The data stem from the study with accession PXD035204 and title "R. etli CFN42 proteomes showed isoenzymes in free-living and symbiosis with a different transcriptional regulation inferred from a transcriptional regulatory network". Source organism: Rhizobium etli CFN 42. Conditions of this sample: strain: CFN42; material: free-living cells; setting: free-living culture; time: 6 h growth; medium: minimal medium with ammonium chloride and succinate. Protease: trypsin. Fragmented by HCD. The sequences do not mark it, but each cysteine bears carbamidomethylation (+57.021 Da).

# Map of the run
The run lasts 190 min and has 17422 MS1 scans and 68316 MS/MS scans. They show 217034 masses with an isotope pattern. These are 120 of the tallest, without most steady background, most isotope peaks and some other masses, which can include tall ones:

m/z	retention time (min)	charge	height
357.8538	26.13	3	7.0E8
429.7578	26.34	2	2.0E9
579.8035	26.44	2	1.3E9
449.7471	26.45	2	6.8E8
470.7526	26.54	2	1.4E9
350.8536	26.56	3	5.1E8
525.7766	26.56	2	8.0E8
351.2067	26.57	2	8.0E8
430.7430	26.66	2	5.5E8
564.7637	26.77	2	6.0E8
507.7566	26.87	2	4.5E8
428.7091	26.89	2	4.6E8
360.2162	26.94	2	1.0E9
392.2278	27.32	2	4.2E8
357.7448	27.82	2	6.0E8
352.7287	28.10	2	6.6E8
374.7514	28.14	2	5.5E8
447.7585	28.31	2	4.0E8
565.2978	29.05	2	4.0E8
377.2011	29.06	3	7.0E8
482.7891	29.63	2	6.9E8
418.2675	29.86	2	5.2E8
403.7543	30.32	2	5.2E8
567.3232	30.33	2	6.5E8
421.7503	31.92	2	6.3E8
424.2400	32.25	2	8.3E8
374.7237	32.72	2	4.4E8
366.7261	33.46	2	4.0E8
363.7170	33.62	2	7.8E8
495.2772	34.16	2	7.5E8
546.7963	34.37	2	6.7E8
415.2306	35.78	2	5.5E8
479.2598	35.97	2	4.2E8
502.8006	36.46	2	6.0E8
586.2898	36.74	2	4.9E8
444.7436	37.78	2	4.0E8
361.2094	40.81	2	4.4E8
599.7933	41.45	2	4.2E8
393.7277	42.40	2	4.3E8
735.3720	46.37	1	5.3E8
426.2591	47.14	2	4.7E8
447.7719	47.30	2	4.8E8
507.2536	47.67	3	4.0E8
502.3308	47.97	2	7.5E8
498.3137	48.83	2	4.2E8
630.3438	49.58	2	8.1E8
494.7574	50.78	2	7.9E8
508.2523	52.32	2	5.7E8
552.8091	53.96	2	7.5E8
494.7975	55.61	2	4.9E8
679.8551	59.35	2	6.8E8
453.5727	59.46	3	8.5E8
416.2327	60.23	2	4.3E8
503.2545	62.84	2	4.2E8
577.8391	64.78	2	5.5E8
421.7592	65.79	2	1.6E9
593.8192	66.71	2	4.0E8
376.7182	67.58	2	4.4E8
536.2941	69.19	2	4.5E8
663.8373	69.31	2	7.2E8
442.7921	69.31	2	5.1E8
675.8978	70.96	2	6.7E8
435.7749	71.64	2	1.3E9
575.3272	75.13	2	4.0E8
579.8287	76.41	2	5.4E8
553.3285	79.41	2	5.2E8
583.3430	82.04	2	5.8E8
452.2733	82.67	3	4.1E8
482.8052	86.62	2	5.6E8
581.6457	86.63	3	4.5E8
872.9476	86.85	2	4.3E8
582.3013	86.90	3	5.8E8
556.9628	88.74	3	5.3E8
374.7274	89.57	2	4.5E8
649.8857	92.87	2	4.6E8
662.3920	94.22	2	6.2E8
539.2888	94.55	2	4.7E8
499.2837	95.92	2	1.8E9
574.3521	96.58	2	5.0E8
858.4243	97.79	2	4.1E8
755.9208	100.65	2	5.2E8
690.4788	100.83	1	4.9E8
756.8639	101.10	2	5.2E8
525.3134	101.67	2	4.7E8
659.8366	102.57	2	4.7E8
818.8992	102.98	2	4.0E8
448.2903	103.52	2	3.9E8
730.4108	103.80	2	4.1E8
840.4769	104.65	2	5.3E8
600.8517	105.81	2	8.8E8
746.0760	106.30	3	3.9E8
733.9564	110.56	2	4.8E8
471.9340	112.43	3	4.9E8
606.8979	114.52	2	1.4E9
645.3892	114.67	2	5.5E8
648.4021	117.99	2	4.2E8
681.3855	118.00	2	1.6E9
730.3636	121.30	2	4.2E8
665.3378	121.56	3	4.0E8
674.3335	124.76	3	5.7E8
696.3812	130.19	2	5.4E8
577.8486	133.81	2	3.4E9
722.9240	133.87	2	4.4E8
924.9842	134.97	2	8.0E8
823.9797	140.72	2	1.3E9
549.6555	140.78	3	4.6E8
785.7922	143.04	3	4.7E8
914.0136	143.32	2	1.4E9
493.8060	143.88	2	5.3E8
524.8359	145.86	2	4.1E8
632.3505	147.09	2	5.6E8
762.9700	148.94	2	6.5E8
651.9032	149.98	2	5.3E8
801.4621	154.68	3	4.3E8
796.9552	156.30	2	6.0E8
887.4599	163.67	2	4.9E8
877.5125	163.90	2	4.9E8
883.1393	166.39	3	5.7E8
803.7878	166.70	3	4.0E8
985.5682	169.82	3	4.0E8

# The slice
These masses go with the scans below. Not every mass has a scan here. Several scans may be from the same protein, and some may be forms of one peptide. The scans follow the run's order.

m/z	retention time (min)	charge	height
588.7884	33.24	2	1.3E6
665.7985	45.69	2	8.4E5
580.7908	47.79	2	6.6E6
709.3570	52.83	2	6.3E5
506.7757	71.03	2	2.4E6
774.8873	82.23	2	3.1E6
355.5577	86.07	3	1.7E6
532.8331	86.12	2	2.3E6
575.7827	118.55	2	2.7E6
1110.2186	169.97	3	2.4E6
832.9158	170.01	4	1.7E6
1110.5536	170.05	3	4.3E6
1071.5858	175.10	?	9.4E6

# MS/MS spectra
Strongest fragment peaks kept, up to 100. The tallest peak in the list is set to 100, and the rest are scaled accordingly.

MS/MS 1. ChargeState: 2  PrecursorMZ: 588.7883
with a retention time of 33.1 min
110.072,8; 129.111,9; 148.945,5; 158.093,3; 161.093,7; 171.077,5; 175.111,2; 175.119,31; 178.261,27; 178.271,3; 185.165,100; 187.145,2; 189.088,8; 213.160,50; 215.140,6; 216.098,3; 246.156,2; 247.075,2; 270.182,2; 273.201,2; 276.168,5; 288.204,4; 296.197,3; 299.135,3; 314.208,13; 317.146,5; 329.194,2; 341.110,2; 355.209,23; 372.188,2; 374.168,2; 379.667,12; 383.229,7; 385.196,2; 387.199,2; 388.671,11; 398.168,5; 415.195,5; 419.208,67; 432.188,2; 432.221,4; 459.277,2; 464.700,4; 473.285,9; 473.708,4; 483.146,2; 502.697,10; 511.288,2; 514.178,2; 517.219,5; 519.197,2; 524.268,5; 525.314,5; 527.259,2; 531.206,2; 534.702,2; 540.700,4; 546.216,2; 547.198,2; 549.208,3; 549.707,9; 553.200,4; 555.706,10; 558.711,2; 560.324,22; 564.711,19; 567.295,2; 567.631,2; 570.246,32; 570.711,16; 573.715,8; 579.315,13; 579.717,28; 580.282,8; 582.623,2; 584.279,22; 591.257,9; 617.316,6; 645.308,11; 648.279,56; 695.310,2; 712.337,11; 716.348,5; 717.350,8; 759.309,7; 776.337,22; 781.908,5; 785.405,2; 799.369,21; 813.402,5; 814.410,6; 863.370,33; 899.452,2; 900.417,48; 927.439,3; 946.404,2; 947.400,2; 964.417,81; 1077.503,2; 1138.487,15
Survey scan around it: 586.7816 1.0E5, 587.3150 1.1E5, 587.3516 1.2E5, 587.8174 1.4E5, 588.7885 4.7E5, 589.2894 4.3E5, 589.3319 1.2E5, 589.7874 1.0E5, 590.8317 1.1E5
Putative IDs:
* VITSQGGDPM(+15.99)R, 99%
Protein: Flagellar hook-associated protein 1 (flgKch, Q2KCE0)
Ion assignments: 158.093 [y_1-NH3], 161.093 [TS-CO internal], 171.077 [TS-H2O internal], 175.119 [y_1], 185.165 [a_2], 187.145 [IT-CO internal], 189.088 [TS internal], 213.160 [b_2], 215.140 [IT internal], 216.098 [SQ internal], 296.197 [b_3-H2O], 299.135 [TSQ-H2O internal], 314.208 [b_3], 317.146 [TSQ internal], 355.209 [y_3-CH4SO], 374.168 [TSQG internal], 379.667 [y_7-H2O++], 383.229 [b_4-H2O], 388.671 [y_7++], 419.208 [y_3], 432.188 [y_8++], 473.708 [y_9-H2O++], 511.288 [b_5-H2O], 527.259 [y_5-CH4SO], 584.279 [y_6-CH4SO], 591.257 [y_5], 648.279 [y_6], 712.337 [y_7-CH4SO], 759.309 [y_7-NH3], 776.337 [y_7], 799.369 [y_8-CH4SO], 863.370 [y_8], 900.417 [y_9-CH4SO], 946.404 [y_9-H2O], 964.417 [y_9], 1077.503 [y_10]

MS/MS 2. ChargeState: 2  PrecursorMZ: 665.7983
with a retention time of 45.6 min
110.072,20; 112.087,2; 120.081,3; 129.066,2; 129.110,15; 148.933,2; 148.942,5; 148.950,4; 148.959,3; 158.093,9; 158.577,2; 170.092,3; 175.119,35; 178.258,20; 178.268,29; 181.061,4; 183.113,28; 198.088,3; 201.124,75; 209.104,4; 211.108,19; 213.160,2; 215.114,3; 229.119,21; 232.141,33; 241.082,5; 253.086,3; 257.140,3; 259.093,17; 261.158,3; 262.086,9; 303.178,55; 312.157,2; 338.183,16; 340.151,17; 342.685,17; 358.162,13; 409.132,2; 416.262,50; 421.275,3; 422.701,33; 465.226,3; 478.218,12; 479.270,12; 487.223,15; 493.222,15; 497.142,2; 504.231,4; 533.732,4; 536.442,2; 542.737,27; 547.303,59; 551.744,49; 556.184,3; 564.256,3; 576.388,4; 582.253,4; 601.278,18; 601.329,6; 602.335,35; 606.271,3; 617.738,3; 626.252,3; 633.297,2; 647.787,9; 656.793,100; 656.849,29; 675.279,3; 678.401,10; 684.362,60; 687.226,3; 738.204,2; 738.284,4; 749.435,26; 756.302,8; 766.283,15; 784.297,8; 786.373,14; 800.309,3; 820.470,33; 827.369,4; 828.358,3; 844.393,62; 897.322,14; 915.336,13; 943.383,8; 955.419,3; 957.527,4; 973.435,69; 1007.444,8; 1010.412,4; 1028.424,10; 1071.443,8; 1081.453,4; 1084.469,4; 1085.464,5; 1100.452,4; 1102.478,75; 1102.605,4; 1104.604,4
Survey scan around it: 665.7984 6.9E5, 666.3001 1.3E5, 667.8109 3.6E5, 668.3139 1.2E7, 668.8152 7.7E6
Putative IDs:
* EVEECHMIAGR, 99%
Protein: Proline dehydrogenase protein (putR, Q2JYR1)
Ion assignments: 110.072 [imm. H], 112.087 [imm. R-NH3], 129.066 [AG internal], 158.093 [y_1-NH3], 175.119 [y_1], 201.124 [a_2], 211.108 [b_2-H2O], 215.114 [y_2-NH3], 229.119 [b_2], 232.141 [y_2], 241.082 [EE-H2O internal], 259.093 [EE internal], 303.178 [y_3], 340.151 [b_3-H2O], 342.685 [y_6++], 358.162 [b_3], 416.262 [y_4], 422.701 [y_7++], 478.218 [y_8-H2O++], 487.223 [y_8++], 542.737 [y_9-H2O++], 547.303 [y_5], 551.744 [y_9++], 556.184 [EECH internal], 601.278 [y_10++], 656.793 [parent-H2O++], 684.362 [y_6], 756.302 [a_6], 766.283 [b_6-H2O], 784.297 [b_6], 827.369 [y_7-NH3], 844.393 [y_7], 897.322 [b_7-H2O], 915.336 [b_7], 955.419 [y_8-H2O], 973.435 [y_8], 1010.412 [b_8-H2O], 1028.424 [b_8], 1081.453 [b_9-H2O], 1084.469 [y_9-H2O], 1085.464 [y_9-H2O isotope], 1102.478 [y_9]

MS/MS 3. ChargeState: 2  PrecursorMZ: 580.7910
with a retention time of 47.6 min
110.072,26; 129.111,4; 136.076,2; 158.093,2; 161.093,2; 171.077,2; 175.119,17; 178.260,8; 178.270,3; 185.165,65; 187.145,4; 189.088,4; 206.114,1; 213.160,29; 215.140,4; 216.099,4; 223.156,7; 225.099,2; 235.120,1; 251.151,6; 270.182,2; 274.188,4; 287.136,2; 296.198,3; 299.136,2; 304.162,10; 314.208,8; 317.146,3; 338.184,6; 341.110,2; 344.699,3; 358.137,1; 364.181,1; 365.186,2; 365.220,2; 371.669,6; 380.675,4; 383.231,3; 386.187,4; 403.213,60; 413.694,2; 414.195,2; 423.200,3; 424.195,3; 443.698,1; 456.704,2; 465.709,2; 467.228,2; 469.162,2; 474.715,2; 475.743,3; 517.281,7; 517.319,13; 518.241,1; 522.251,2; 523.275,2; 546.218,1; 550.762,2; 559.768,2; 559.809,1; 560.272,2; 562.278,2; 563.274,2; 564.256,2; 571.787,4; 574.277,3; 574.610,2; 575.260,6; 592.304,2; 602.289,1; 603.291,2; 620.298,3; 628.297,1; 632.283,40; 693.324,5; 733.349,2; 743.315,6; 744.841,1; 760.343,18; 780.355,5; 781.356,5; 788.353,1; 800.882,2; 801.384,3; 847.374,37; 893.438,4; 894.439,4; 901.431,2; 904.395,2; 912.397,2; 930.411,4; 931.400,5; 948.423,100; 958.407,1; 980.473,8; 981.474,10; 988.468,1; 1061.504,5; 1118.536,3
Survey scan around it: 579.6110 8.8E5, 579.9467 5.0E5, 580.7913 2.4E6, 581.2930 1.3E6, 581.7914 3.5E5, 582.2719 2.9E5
Against scan 1, this peptide measures about 15.99 Da lighter. The peaks in common include scan 1's b_2, b_3 and y_1. Moved by the same mass, divided by the ion's charge: scan 1's y_3 to 403.213, y_5 to 575.260, y_6 to 632.283, y_7 to 760.343, y_7++ to 380.675.
Putative IDs:
* VITSQGGDPMR, 99%
Protein: Flagellar hook-associated protein 1 (flgKch, Q2KCE0)
Ion assignments: 158.093 [y_1-NH3], 161.093 [TS-CO internal], 171.077 [TS-H2O internal], 175.119 [y_1], 185.165 [a_2], 187.145 [IT-CO internal], 189.088 [TS internal], 213.160 [b_2], 215.140 [IT internal], 216.099 [SQ internal], 296.198 [b_3-H2O], 299.136 [TSQ-H2O internal], 314.208 [b_3], 317.146 [TSQ internal], 358.137 [QGGD internal], 371.669 [y_7-H2O++], 380.675 [y_7++], 383.231 [b_4-H2O], 386.187 [y_3-NH3], 403.213 [y_3], 424.195 [y_8++], 465.709 [y_9-H2O++], 474.715 [y_9++], 518.241 [y_4], 522.251 [y_10-H2O++], 571.787 [parent-H2O++], 575.260 [y_5], 632.283 [y_6], 743.315 [y_7-NH3], 760.343 [y_7], 847.374 [y_8], 930.411 [y_9-H2O], 931.400 [y_9-NH3], 948.423 [y_9], 1061.504 [y_10]
Another precursor seems to contribute: HLMTHHSLSPEEYR, charge 3, m/z 579.61; its peaks: 251.151 [b_2], 338.184 [y_2], 467.228 [y_3], 620.298 [b_5], 693.324 [y_5], 780.355 [y_6], 893.438 [y_7], 980.473 [y_8]

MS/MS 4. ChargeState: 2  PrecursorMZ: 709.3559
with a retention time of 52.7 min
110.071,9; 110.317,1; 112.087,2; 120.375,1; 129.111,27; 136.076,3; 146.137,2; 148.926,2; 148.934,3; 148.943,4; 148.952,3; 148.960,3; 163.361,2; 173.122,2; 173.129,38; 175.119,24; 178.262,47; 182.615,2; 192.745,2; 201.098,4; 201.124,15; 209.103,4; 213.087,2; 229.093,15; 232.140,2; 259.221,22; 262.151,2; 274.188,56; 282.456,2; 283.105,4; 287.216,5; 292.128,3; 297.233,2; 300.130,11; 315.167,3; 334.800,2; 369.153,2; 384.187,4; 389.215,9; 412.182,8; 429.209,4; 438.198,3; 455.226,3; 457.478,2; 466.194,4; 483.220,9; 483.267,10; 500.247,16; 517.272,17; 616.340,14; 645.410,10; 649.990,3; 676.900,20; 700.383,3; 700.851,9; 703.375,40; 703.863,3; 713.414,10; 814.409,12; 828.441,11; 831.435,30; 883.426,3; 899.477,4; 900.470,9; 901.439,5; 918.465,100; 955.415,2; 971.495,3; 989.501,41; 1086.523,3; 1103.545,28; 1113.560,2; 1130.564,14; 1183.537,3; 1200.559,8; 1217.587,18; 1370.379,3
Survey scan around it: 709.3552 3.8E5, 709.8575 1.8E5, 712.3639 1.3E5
Putative IDs:
* SLNNASQSVQDVR, 99%
Protein: Flagellar hook-associated protein 1 (flgKch, Q2KCE0)
Ion assignments: 112.087 [imm. R-NH3], 173.129 [a_2], 175.119 [y_1], 201.098 [NN-CO internal], 201.124 [b_2], 229.093 [NN internal], 274.188 [y_2], 300.130 [NNA internal], 315.167 [b_3], 389.215 [y_3], 412.182 [b_4-NH3], 429.209 [b_4], 483.220 [b_5-NH3], 500.247 [b_5], 517.272 [y_4], 616.340 [y_5], 703.375 [y_6], 814.409 [y_7-NH3], 831.435 [y_7], 883.426 [b_9-H2O], 901.439 [b_9], 918.465 [y_8], 971.495 [y_9-H2O], 989.501 [y_9], 1086.523 [y_10-NH3], 1103.545 [y_10], 1200.559 [y_11-NH3], 1217.587 [y_11]

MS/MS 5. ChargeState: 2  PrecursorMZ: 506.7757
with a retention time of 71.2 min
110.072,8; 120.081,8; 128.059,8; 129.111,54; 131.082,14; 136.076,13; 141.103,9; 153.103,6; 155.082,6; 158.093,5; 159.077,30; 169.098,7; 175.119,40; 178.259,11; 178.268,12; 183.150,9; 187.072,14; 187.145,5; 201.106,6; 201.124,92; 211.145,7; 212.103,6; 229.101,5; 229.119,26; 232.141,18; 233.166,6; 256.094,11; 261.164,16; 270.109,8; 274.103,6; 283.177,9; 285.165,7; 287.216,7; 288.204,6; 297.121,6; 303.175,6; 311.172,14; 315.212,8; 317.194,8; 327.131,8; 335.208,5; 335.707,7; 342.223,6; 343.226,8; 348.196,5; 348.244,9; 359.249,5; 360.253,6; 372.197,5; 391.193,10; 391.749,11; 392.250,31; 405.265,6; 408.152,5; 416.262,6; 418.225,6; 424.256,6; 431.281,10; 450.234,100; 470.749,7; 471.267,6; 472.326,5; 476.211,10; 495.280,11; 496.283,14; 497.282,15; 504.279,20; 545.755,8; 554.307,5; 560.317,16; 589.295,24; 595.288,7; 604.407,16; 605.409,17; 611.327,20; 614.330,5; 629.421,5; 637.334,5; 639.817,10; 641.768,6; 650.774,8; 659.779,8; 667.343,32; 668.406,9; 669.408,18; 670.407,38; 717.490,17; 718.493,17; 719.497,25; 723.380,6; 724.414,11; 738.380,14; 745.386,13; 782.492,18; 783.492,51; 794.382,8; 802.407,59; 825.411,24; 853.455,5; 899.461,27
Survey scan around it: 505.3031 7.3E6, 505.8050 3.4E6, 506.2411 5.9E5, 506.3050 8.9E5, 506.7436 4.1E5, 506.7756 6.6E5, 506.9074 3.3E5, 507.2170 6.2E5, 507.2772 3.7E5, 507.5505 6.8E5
Putative IDs:
* IPGGVLEDGR, 99%
Protein: Probable acetyltransferase protein (RHE_CH02595, Q2K719)
Ion assignments: 158.093 [y_1-NH3], 175.119 [y_1], 183.150 [a_2], 211.145 [b_2], 212.103 [PGG internal], 232.141 [y_2], 311.172 [PGGV internal], 424.256 [b_5], 450.234 [y_9++], 476.211 [y_4], 589.295 [y_5], 745.386 [y_7], 802.407 [y_8], 899.461 [y_9]

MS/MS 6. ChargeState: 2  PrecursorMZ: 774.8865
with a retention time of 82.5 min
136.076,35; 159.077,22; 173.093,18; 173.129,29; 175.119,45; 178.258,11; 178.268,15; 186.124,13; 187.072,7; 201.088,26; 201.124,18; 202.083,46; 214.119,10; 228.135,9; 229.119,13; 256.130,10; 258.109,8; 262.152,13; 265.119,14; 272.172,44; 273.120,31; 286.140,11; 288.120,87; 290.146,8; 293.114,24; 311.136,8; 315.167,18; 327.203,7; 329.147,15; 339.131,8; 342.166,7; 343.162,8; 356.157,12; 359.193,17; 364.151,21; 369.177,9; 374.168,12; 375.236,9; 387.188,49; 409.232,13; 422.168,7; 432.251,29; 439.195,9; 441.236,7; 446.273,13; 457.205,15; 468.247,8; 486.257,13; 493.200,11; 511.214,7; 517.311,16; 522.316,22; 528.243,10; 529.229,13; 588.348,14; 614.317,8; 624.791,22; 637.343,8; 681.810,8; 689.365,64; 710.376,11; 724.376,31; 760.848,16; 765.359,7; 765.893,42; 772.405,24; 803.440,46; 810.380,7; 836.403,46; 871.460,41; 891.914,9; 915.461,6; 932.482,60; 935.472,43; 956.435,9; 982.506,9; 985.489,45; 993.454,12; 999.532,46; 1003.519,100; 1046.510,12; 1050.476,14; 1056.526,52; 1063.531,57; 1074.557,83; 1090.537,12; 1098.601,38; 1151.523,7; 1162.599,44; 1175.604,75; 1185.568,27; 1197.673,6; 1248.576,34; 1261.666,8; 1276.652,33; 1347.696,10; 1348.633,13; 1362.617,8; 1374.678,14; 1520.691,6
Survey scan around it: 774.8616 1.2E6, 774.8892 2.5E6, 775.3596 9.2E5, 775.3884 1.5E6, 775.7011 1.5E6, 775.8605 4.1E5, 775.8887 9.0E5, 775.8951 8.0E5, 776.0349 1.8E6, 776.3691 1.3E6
Putative IDs:
* SNATTAAENTAAALSR, 99%
Protein: Flagellar hook-associated protein 1 (flgKch, Q2KCE0)
Ion assignments: 175.119 [y_1], 202.083 [b_2], 214.119 [AAA internal], 262.152 [y_2], 273.120 [b_3], 327.203 [AAAL internal], 356.157 [b_4-H2O], 374.168 [b_4], 375.236 [y_3], 446.273 [y_4], 457.205 [b_5-H2O], 517.311 [y_5], 528.243 [b_6-H2O], 529.229 [b_6-NH3], 588.348 [y_6], 803.440 [y_8], 915.461 [y_9-NH3], 932.482 [y_9], 1003.519 [y_10], 1074.557 [y_11], 1175.604 [y_12], 1276.652 [y_13], 1347.696 [y_14]
Another precursor seems to contribute: TVNVEYVSANPTGPMHVGHCR, charge 3, m/z 775.70; its peaks: 201.124 [b_2], 315.167 [b_3], 765.359 [y_6], 993.454 [y_8], 1050.476 [y_9], 1151.523 [y_10], 1248.576 [y_11], 1362.617 [y_12], 1520.691 [y_14]

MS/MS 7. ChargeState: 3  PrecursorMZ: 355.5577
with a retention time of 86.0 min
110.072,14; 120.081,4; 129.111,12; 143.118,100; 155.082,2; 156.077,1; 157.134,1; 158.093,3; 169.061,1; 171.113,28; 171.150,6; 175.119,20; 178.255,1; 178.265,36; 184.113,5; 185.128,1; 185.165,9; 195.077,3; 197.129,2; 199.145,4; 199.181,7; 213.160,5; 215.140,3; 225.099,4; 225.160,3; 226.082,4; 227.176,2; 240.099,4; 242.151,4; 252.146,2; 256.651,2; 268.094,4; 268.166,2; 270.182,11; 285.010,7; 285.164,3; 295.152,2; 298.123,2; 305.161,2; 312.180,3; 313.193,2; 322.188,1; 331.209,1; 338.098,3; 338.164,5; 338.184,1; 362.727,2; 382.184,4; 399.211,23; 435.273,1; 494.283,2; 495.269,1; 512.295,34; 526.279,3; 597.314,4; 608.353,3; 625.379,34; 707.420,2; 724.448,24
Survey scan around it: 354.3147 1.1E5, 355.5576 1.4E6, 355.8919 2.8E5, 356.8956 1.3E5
Putative IDs:
* GIAVVLISHR, 99%
Protein: Probable sugar ABC transporter, ATP-binding protein (RHE_CH03190, Q2K5D1)
Ion assignments: 110.072 [imm. H], 143.118 [a_2], 157.134 [IA-CO internal], 158.093 [y_1-NH3], 171.113 [b_2], 171.150 [VV-CO internal], 175.119 [y_1], 185.128 [IA internal], 185.165 [VL-CO internal], 199.145 [VV internal], 199.181 [LI-CO internal], 213.160 [VL internal], 225.099 [SH internal], 227.176 [LI internal], 242.151 [b_3], 256.651 [y_4++], 270.182 [AVV internal], 295.152 [y_2-NH3], 312.180 [y_2], 313.193 [y_5++], 338.184 [ISH internal], 362.727 [y_6++], 382.184 [y_3-NH3], 399.211 [y_3], 494.283 [y_4-H2O], 495.269 [y_4-NH3], 512.295 [y_4], 608.353 [y_5-NH3], 625.379 [y_5], 707.420 [y_6-NH3], 724.448 [y_6]

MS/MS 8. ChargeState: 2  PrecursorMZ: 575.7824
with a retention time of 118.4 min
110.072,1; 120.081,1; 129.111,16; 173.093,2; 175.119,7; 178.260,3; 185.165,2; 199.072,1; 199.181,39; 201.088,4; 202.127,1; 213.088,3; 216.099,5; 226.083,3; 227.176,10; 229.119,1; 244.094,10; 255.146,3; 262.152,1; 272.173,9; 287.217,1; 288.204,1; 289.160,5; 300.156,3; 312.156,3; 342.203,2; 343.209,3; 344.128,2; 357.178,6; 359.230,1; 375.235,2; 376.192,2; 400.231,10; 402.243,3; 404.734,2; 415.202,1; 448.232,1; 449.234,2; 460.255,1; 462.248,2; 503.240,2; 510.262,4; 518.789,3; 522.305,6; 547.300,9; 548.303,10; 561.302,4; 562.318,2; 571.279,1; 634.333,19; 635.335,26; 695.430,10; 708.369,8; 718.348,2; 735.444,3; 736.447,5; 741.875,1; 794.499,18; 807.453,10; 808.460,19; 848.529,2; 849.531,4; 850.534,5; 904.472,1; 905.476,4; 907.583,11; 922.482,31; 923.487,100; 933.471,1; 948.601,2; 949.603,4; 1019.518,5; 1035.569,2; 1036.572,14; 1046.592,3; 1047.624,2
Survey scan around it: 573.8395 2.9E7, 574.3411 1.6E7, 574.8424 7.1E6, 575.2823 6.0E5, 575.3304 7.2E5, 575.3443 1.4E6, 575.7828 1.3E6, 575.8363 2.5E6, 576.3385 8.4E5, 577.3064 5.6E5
Putative IDs:
* MPDVFTVADR, 85%
Protein: Probable sugar ABC transporter, ATP-binding protein (RHE_CH03190, Q2K5D1)
Ion assignments: 120.081 [imm. F], 175.119 [y_1], 344.128 [b_3], 460.255 [y_4], 510.262 [y_9++], 561.302 [y_5], 708.369 [y_6], 1019.518 [y_9]

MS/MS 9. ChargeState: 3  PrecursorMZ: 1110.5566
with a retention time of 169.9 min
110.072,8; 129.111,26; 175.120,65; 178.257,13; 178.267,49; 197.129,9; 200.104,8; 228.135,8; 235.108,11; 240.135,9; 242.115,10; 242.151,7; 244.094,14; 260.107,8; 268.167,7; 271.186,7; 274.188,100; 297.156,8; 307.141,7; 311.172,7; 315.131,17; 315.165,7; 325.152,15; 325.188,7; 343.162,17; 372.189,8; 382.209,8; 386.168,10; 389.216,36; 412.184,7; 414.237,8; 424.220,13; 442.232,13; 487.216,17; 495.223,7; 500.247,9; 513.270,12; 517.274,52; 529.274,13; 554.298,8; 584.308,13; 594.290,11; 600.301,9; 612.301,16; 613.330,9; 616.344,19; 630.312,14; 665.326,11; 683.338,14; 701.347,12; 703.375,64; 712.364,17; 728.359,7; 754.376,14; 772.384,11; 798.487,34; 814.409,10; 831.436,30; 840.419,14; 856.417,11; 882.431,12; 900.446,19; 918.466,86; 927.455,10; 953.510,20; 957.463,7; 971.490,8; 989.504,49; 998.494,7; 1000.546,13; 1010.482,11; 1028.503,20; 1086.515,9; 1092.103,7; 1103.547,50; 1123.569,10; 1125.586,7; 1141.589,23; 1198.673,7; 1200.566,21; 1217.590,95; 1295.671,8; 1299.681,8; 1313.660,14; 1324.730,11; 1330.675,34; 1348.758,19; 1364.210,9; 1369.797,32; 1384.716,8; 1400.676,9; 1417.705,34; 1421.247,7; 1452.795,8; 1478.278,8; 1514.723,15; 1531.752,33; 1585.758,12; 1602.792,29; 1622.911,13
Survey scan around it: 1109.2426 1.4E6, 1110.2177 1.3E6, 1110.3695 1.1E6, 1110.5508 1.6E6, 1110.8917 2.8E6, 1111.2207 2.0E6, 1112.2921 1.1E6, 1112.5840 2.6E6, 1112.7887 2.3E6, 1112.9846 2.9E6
Putative IDs:
* TSPGSTVAAQGAITAAQDVANSLNNASQSVQDVR via the M+1 peak, 98%
Protein: Flagellar hook-associated protein 1 (flgKch, Q2KCE0)
Ion assignments: 175.120 [y_1], 200.104 [AQ internal], 228.135 [LN internal], 242.115 [SPG internal], 242.151 [VAA internal], 244.094 [QD internal], 274.188 [y_2], 315.131 [AQD internal], 315.165 [a_4], 325.152 [b_4-H2O], 343.162 [b_4], 372.189 [y_3-NH3], 386.168 [AAQD internal], 389.216 [y_3], 412.184 [b_5-H2O], 442.232 [VQDV internal], 500.247 [y_4-NH3], 513.270 [PGSTVA internal], 517.274 [y_4], 612.301 [b_7-H2O], 616.344 [y_5], 630.312 [b_7], 683.338 [b_8-H2O], 701.347 [b_8], 703.375 [y_6], 754.376 [b_9-H2O], 772.384 [b_9], 814.409 [y_7-NH3], 831.436 [y_7], 882.431 [b_10-H2O], 900.446 [b_10], 918.466 [y_8], 957.463 [b_11], 971.490 [y_9-H2O], 989.504 [y_9], 1028.503 [b_12], 1086.515 [y_10-NH3], 1103.547 [y_10], 1123.569 [b_13-H2O], 1141.589 [b_13], 1200.566 [y_11-NH3], 1217.590 [y_11], 1295.671 [b_15-H2O], 1330.675 [y_12], 1384.716 [b_16], 1400.676 [y_13-NH3], 1417.705 [y_13], 1514.723 [y_14-NH3], 1531.752 [y_14], 1585.758 [y_15-NH3], 1602.792 [y_15]

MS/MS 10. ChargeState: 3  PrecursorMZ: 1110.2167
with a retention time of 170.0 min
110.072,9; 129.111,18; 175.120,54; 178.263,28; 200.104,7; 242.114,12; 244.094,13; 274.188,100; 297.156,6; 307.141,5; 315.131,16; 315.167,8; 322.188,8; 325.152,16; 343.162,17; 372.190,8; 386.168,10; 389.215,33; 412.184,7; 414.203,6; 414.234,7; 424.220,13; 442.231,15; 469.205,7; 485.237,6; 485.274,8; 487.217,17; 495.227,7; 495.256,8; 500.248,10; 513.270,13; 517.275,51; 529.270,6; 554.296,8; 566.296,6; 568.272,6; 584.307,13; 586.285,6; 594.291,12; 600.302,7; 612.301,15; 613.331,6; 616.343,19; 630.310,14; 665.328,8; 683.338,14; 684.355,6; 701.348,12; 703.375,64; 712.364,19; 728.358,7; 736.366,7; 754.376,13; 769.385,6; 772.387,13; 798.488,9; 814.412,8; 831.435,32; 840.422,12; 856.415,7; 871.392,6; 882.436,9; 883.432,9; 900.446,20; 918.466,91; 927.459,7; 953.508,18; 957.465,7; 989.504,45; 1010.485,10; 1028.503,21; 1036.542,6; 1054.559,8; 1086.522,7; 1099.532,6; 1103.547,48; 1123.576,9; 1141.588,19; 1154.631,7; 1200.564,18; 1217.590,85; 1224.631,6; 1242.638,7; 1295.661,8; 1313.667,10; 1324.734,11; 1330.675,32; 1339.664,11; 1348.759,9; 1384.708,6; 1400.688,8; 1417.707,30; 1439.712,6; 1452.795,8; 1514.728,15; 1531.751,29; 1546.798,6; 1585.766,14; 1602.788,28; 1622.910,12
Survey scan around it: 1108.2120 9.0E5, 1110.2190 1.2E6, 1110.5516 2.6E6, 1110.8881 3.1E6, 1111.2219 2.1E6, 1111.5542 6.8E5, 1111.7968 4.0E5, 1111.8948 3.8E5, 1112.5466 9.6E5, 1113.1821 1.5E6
Against scan 4, the neutral mass is about 1910.93 Da heavier. Recurring here: scan 4's y_4, y_5, y_6, y_7, y_8, y_9, y_10 and y_11.
Putative IDs:
* TSPGSTVAAQGAITAAQDVANSLNNASQSVQDVR, 99%
Protein: Flagellar hook-associated protein 1 (flgKch, Q2KCE0)
Ion assignments: 175.120 [y_1], 200.104 [AQ internal], 242.114 [SPG internal], 244.094 [QD internal], 274.188 [y_2], 315.131 [AQD internal], 315.167 [a_4], 325.152 [b_4-H2O], 343.162 [b_4], 372.190 [y_3-NH3], 386.168 [AAQD internal], 389.215 [y_3], 412.184 [b_5-H2O], 442.231 [VQDV internal], 495.256 [y_9++], 500.248 [y_4-NH3], 513.270 [PGSTVA internal], 517.275 [y_4], 612.301 [b_7-H2O], 616.343 [y_5], 630.310 [b_7], 683.338 [b_8-H2O], 701.348 [b_8], 703.375 [y_6], 754.376 [b_9-H2O], 772.387 [b_9], 814.412 [y_7-NH3], 831.435 [y_7], 882.436 [b_10-H2O], 900.446 [b_10], 918.466 [y_8], 957.465 [b_11], 989.504 [y_9], 1010.485 [b_12-H2O], 1028.503 [b_12], 1086.522 [y_10-NH3], 1103.547 [y_10], 1123.576 [b_13-H2O], 1141.588 [b_13], 1200.564 [y_11-NH3], 1217.590 [y_11], 1224.631 [b_14-H2O], 1242.638 [b_14], 1295.661 [b_15-H2O], 1313.667 [b_15], 1330.675 [y_12], 1384.708 [b_16], 1400.688 [y_13-NH3], 1417.707 [y_13], 1514.728 [y_14-NH3], 1531.751 [y_14], 1585.766 [y_15-NH3], 1602.788 [y_15]

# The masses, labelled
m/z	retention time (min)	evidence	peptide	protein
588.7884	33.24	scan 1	VITSQGGDPM(+15.99)R	flgKch
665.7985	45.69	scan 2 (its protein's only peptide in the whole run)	EVEECHMIAGR	putR (rests on one peptide)
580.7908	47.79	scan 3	VITSQGGDPMR	flgKch
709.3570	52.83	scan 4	SLNNASQSVQDVR	flgKch
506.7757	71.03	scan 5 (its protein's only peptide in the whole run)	IPGGVLEDGR	Probable acetyltransferase protein (Q2K719) (rests on one peptide)
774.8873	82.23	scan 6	SNATTAAENTAAALSR	flgKch
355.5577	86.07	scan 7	GIAVVLISHR	Probable sugar ABC transporter, ATP-binding protein (Q2K5D1)
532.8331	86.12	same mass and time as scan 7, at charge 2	GIAVVLISHR	Probable sugar ABC transporter, ATP-binding protein (Q2K5D1)
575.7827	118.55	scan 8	MPDVFTVADR	Probable sugar ABC transporter, ATP-binding protein (Q2K5D1)
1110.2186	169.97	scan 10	TSPGSTVAAQGAITAAQDVANSLNNASQSVQDVR	flgKch
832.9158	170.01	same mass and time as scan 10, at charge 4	TSPGSTVAAQGAITAAQDVANSLNNASQSVQDVR	flgKch
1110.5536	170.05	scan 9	TSPGSTVAAQGAITAAQDVANSLNNASQSVQDVR via the M+1 peak	flgKch
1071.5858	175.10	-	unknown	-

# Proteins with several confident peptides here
- Scans 1, 3, 4, 6, 9 and 10: 4 peptides of Flagellar hook-associated protein 1 (flgKch, Q2KCE0). These scans cover residues 116-149, 345-355 and 431-446 of its 495 residues.
- Scans 7 and 8: 2 peptides of Probable sugar ABC transporter, ATP-binding protein (RHE_CH03190, Q2K5D1). These scans cover residues 230-249 of its 283 residues.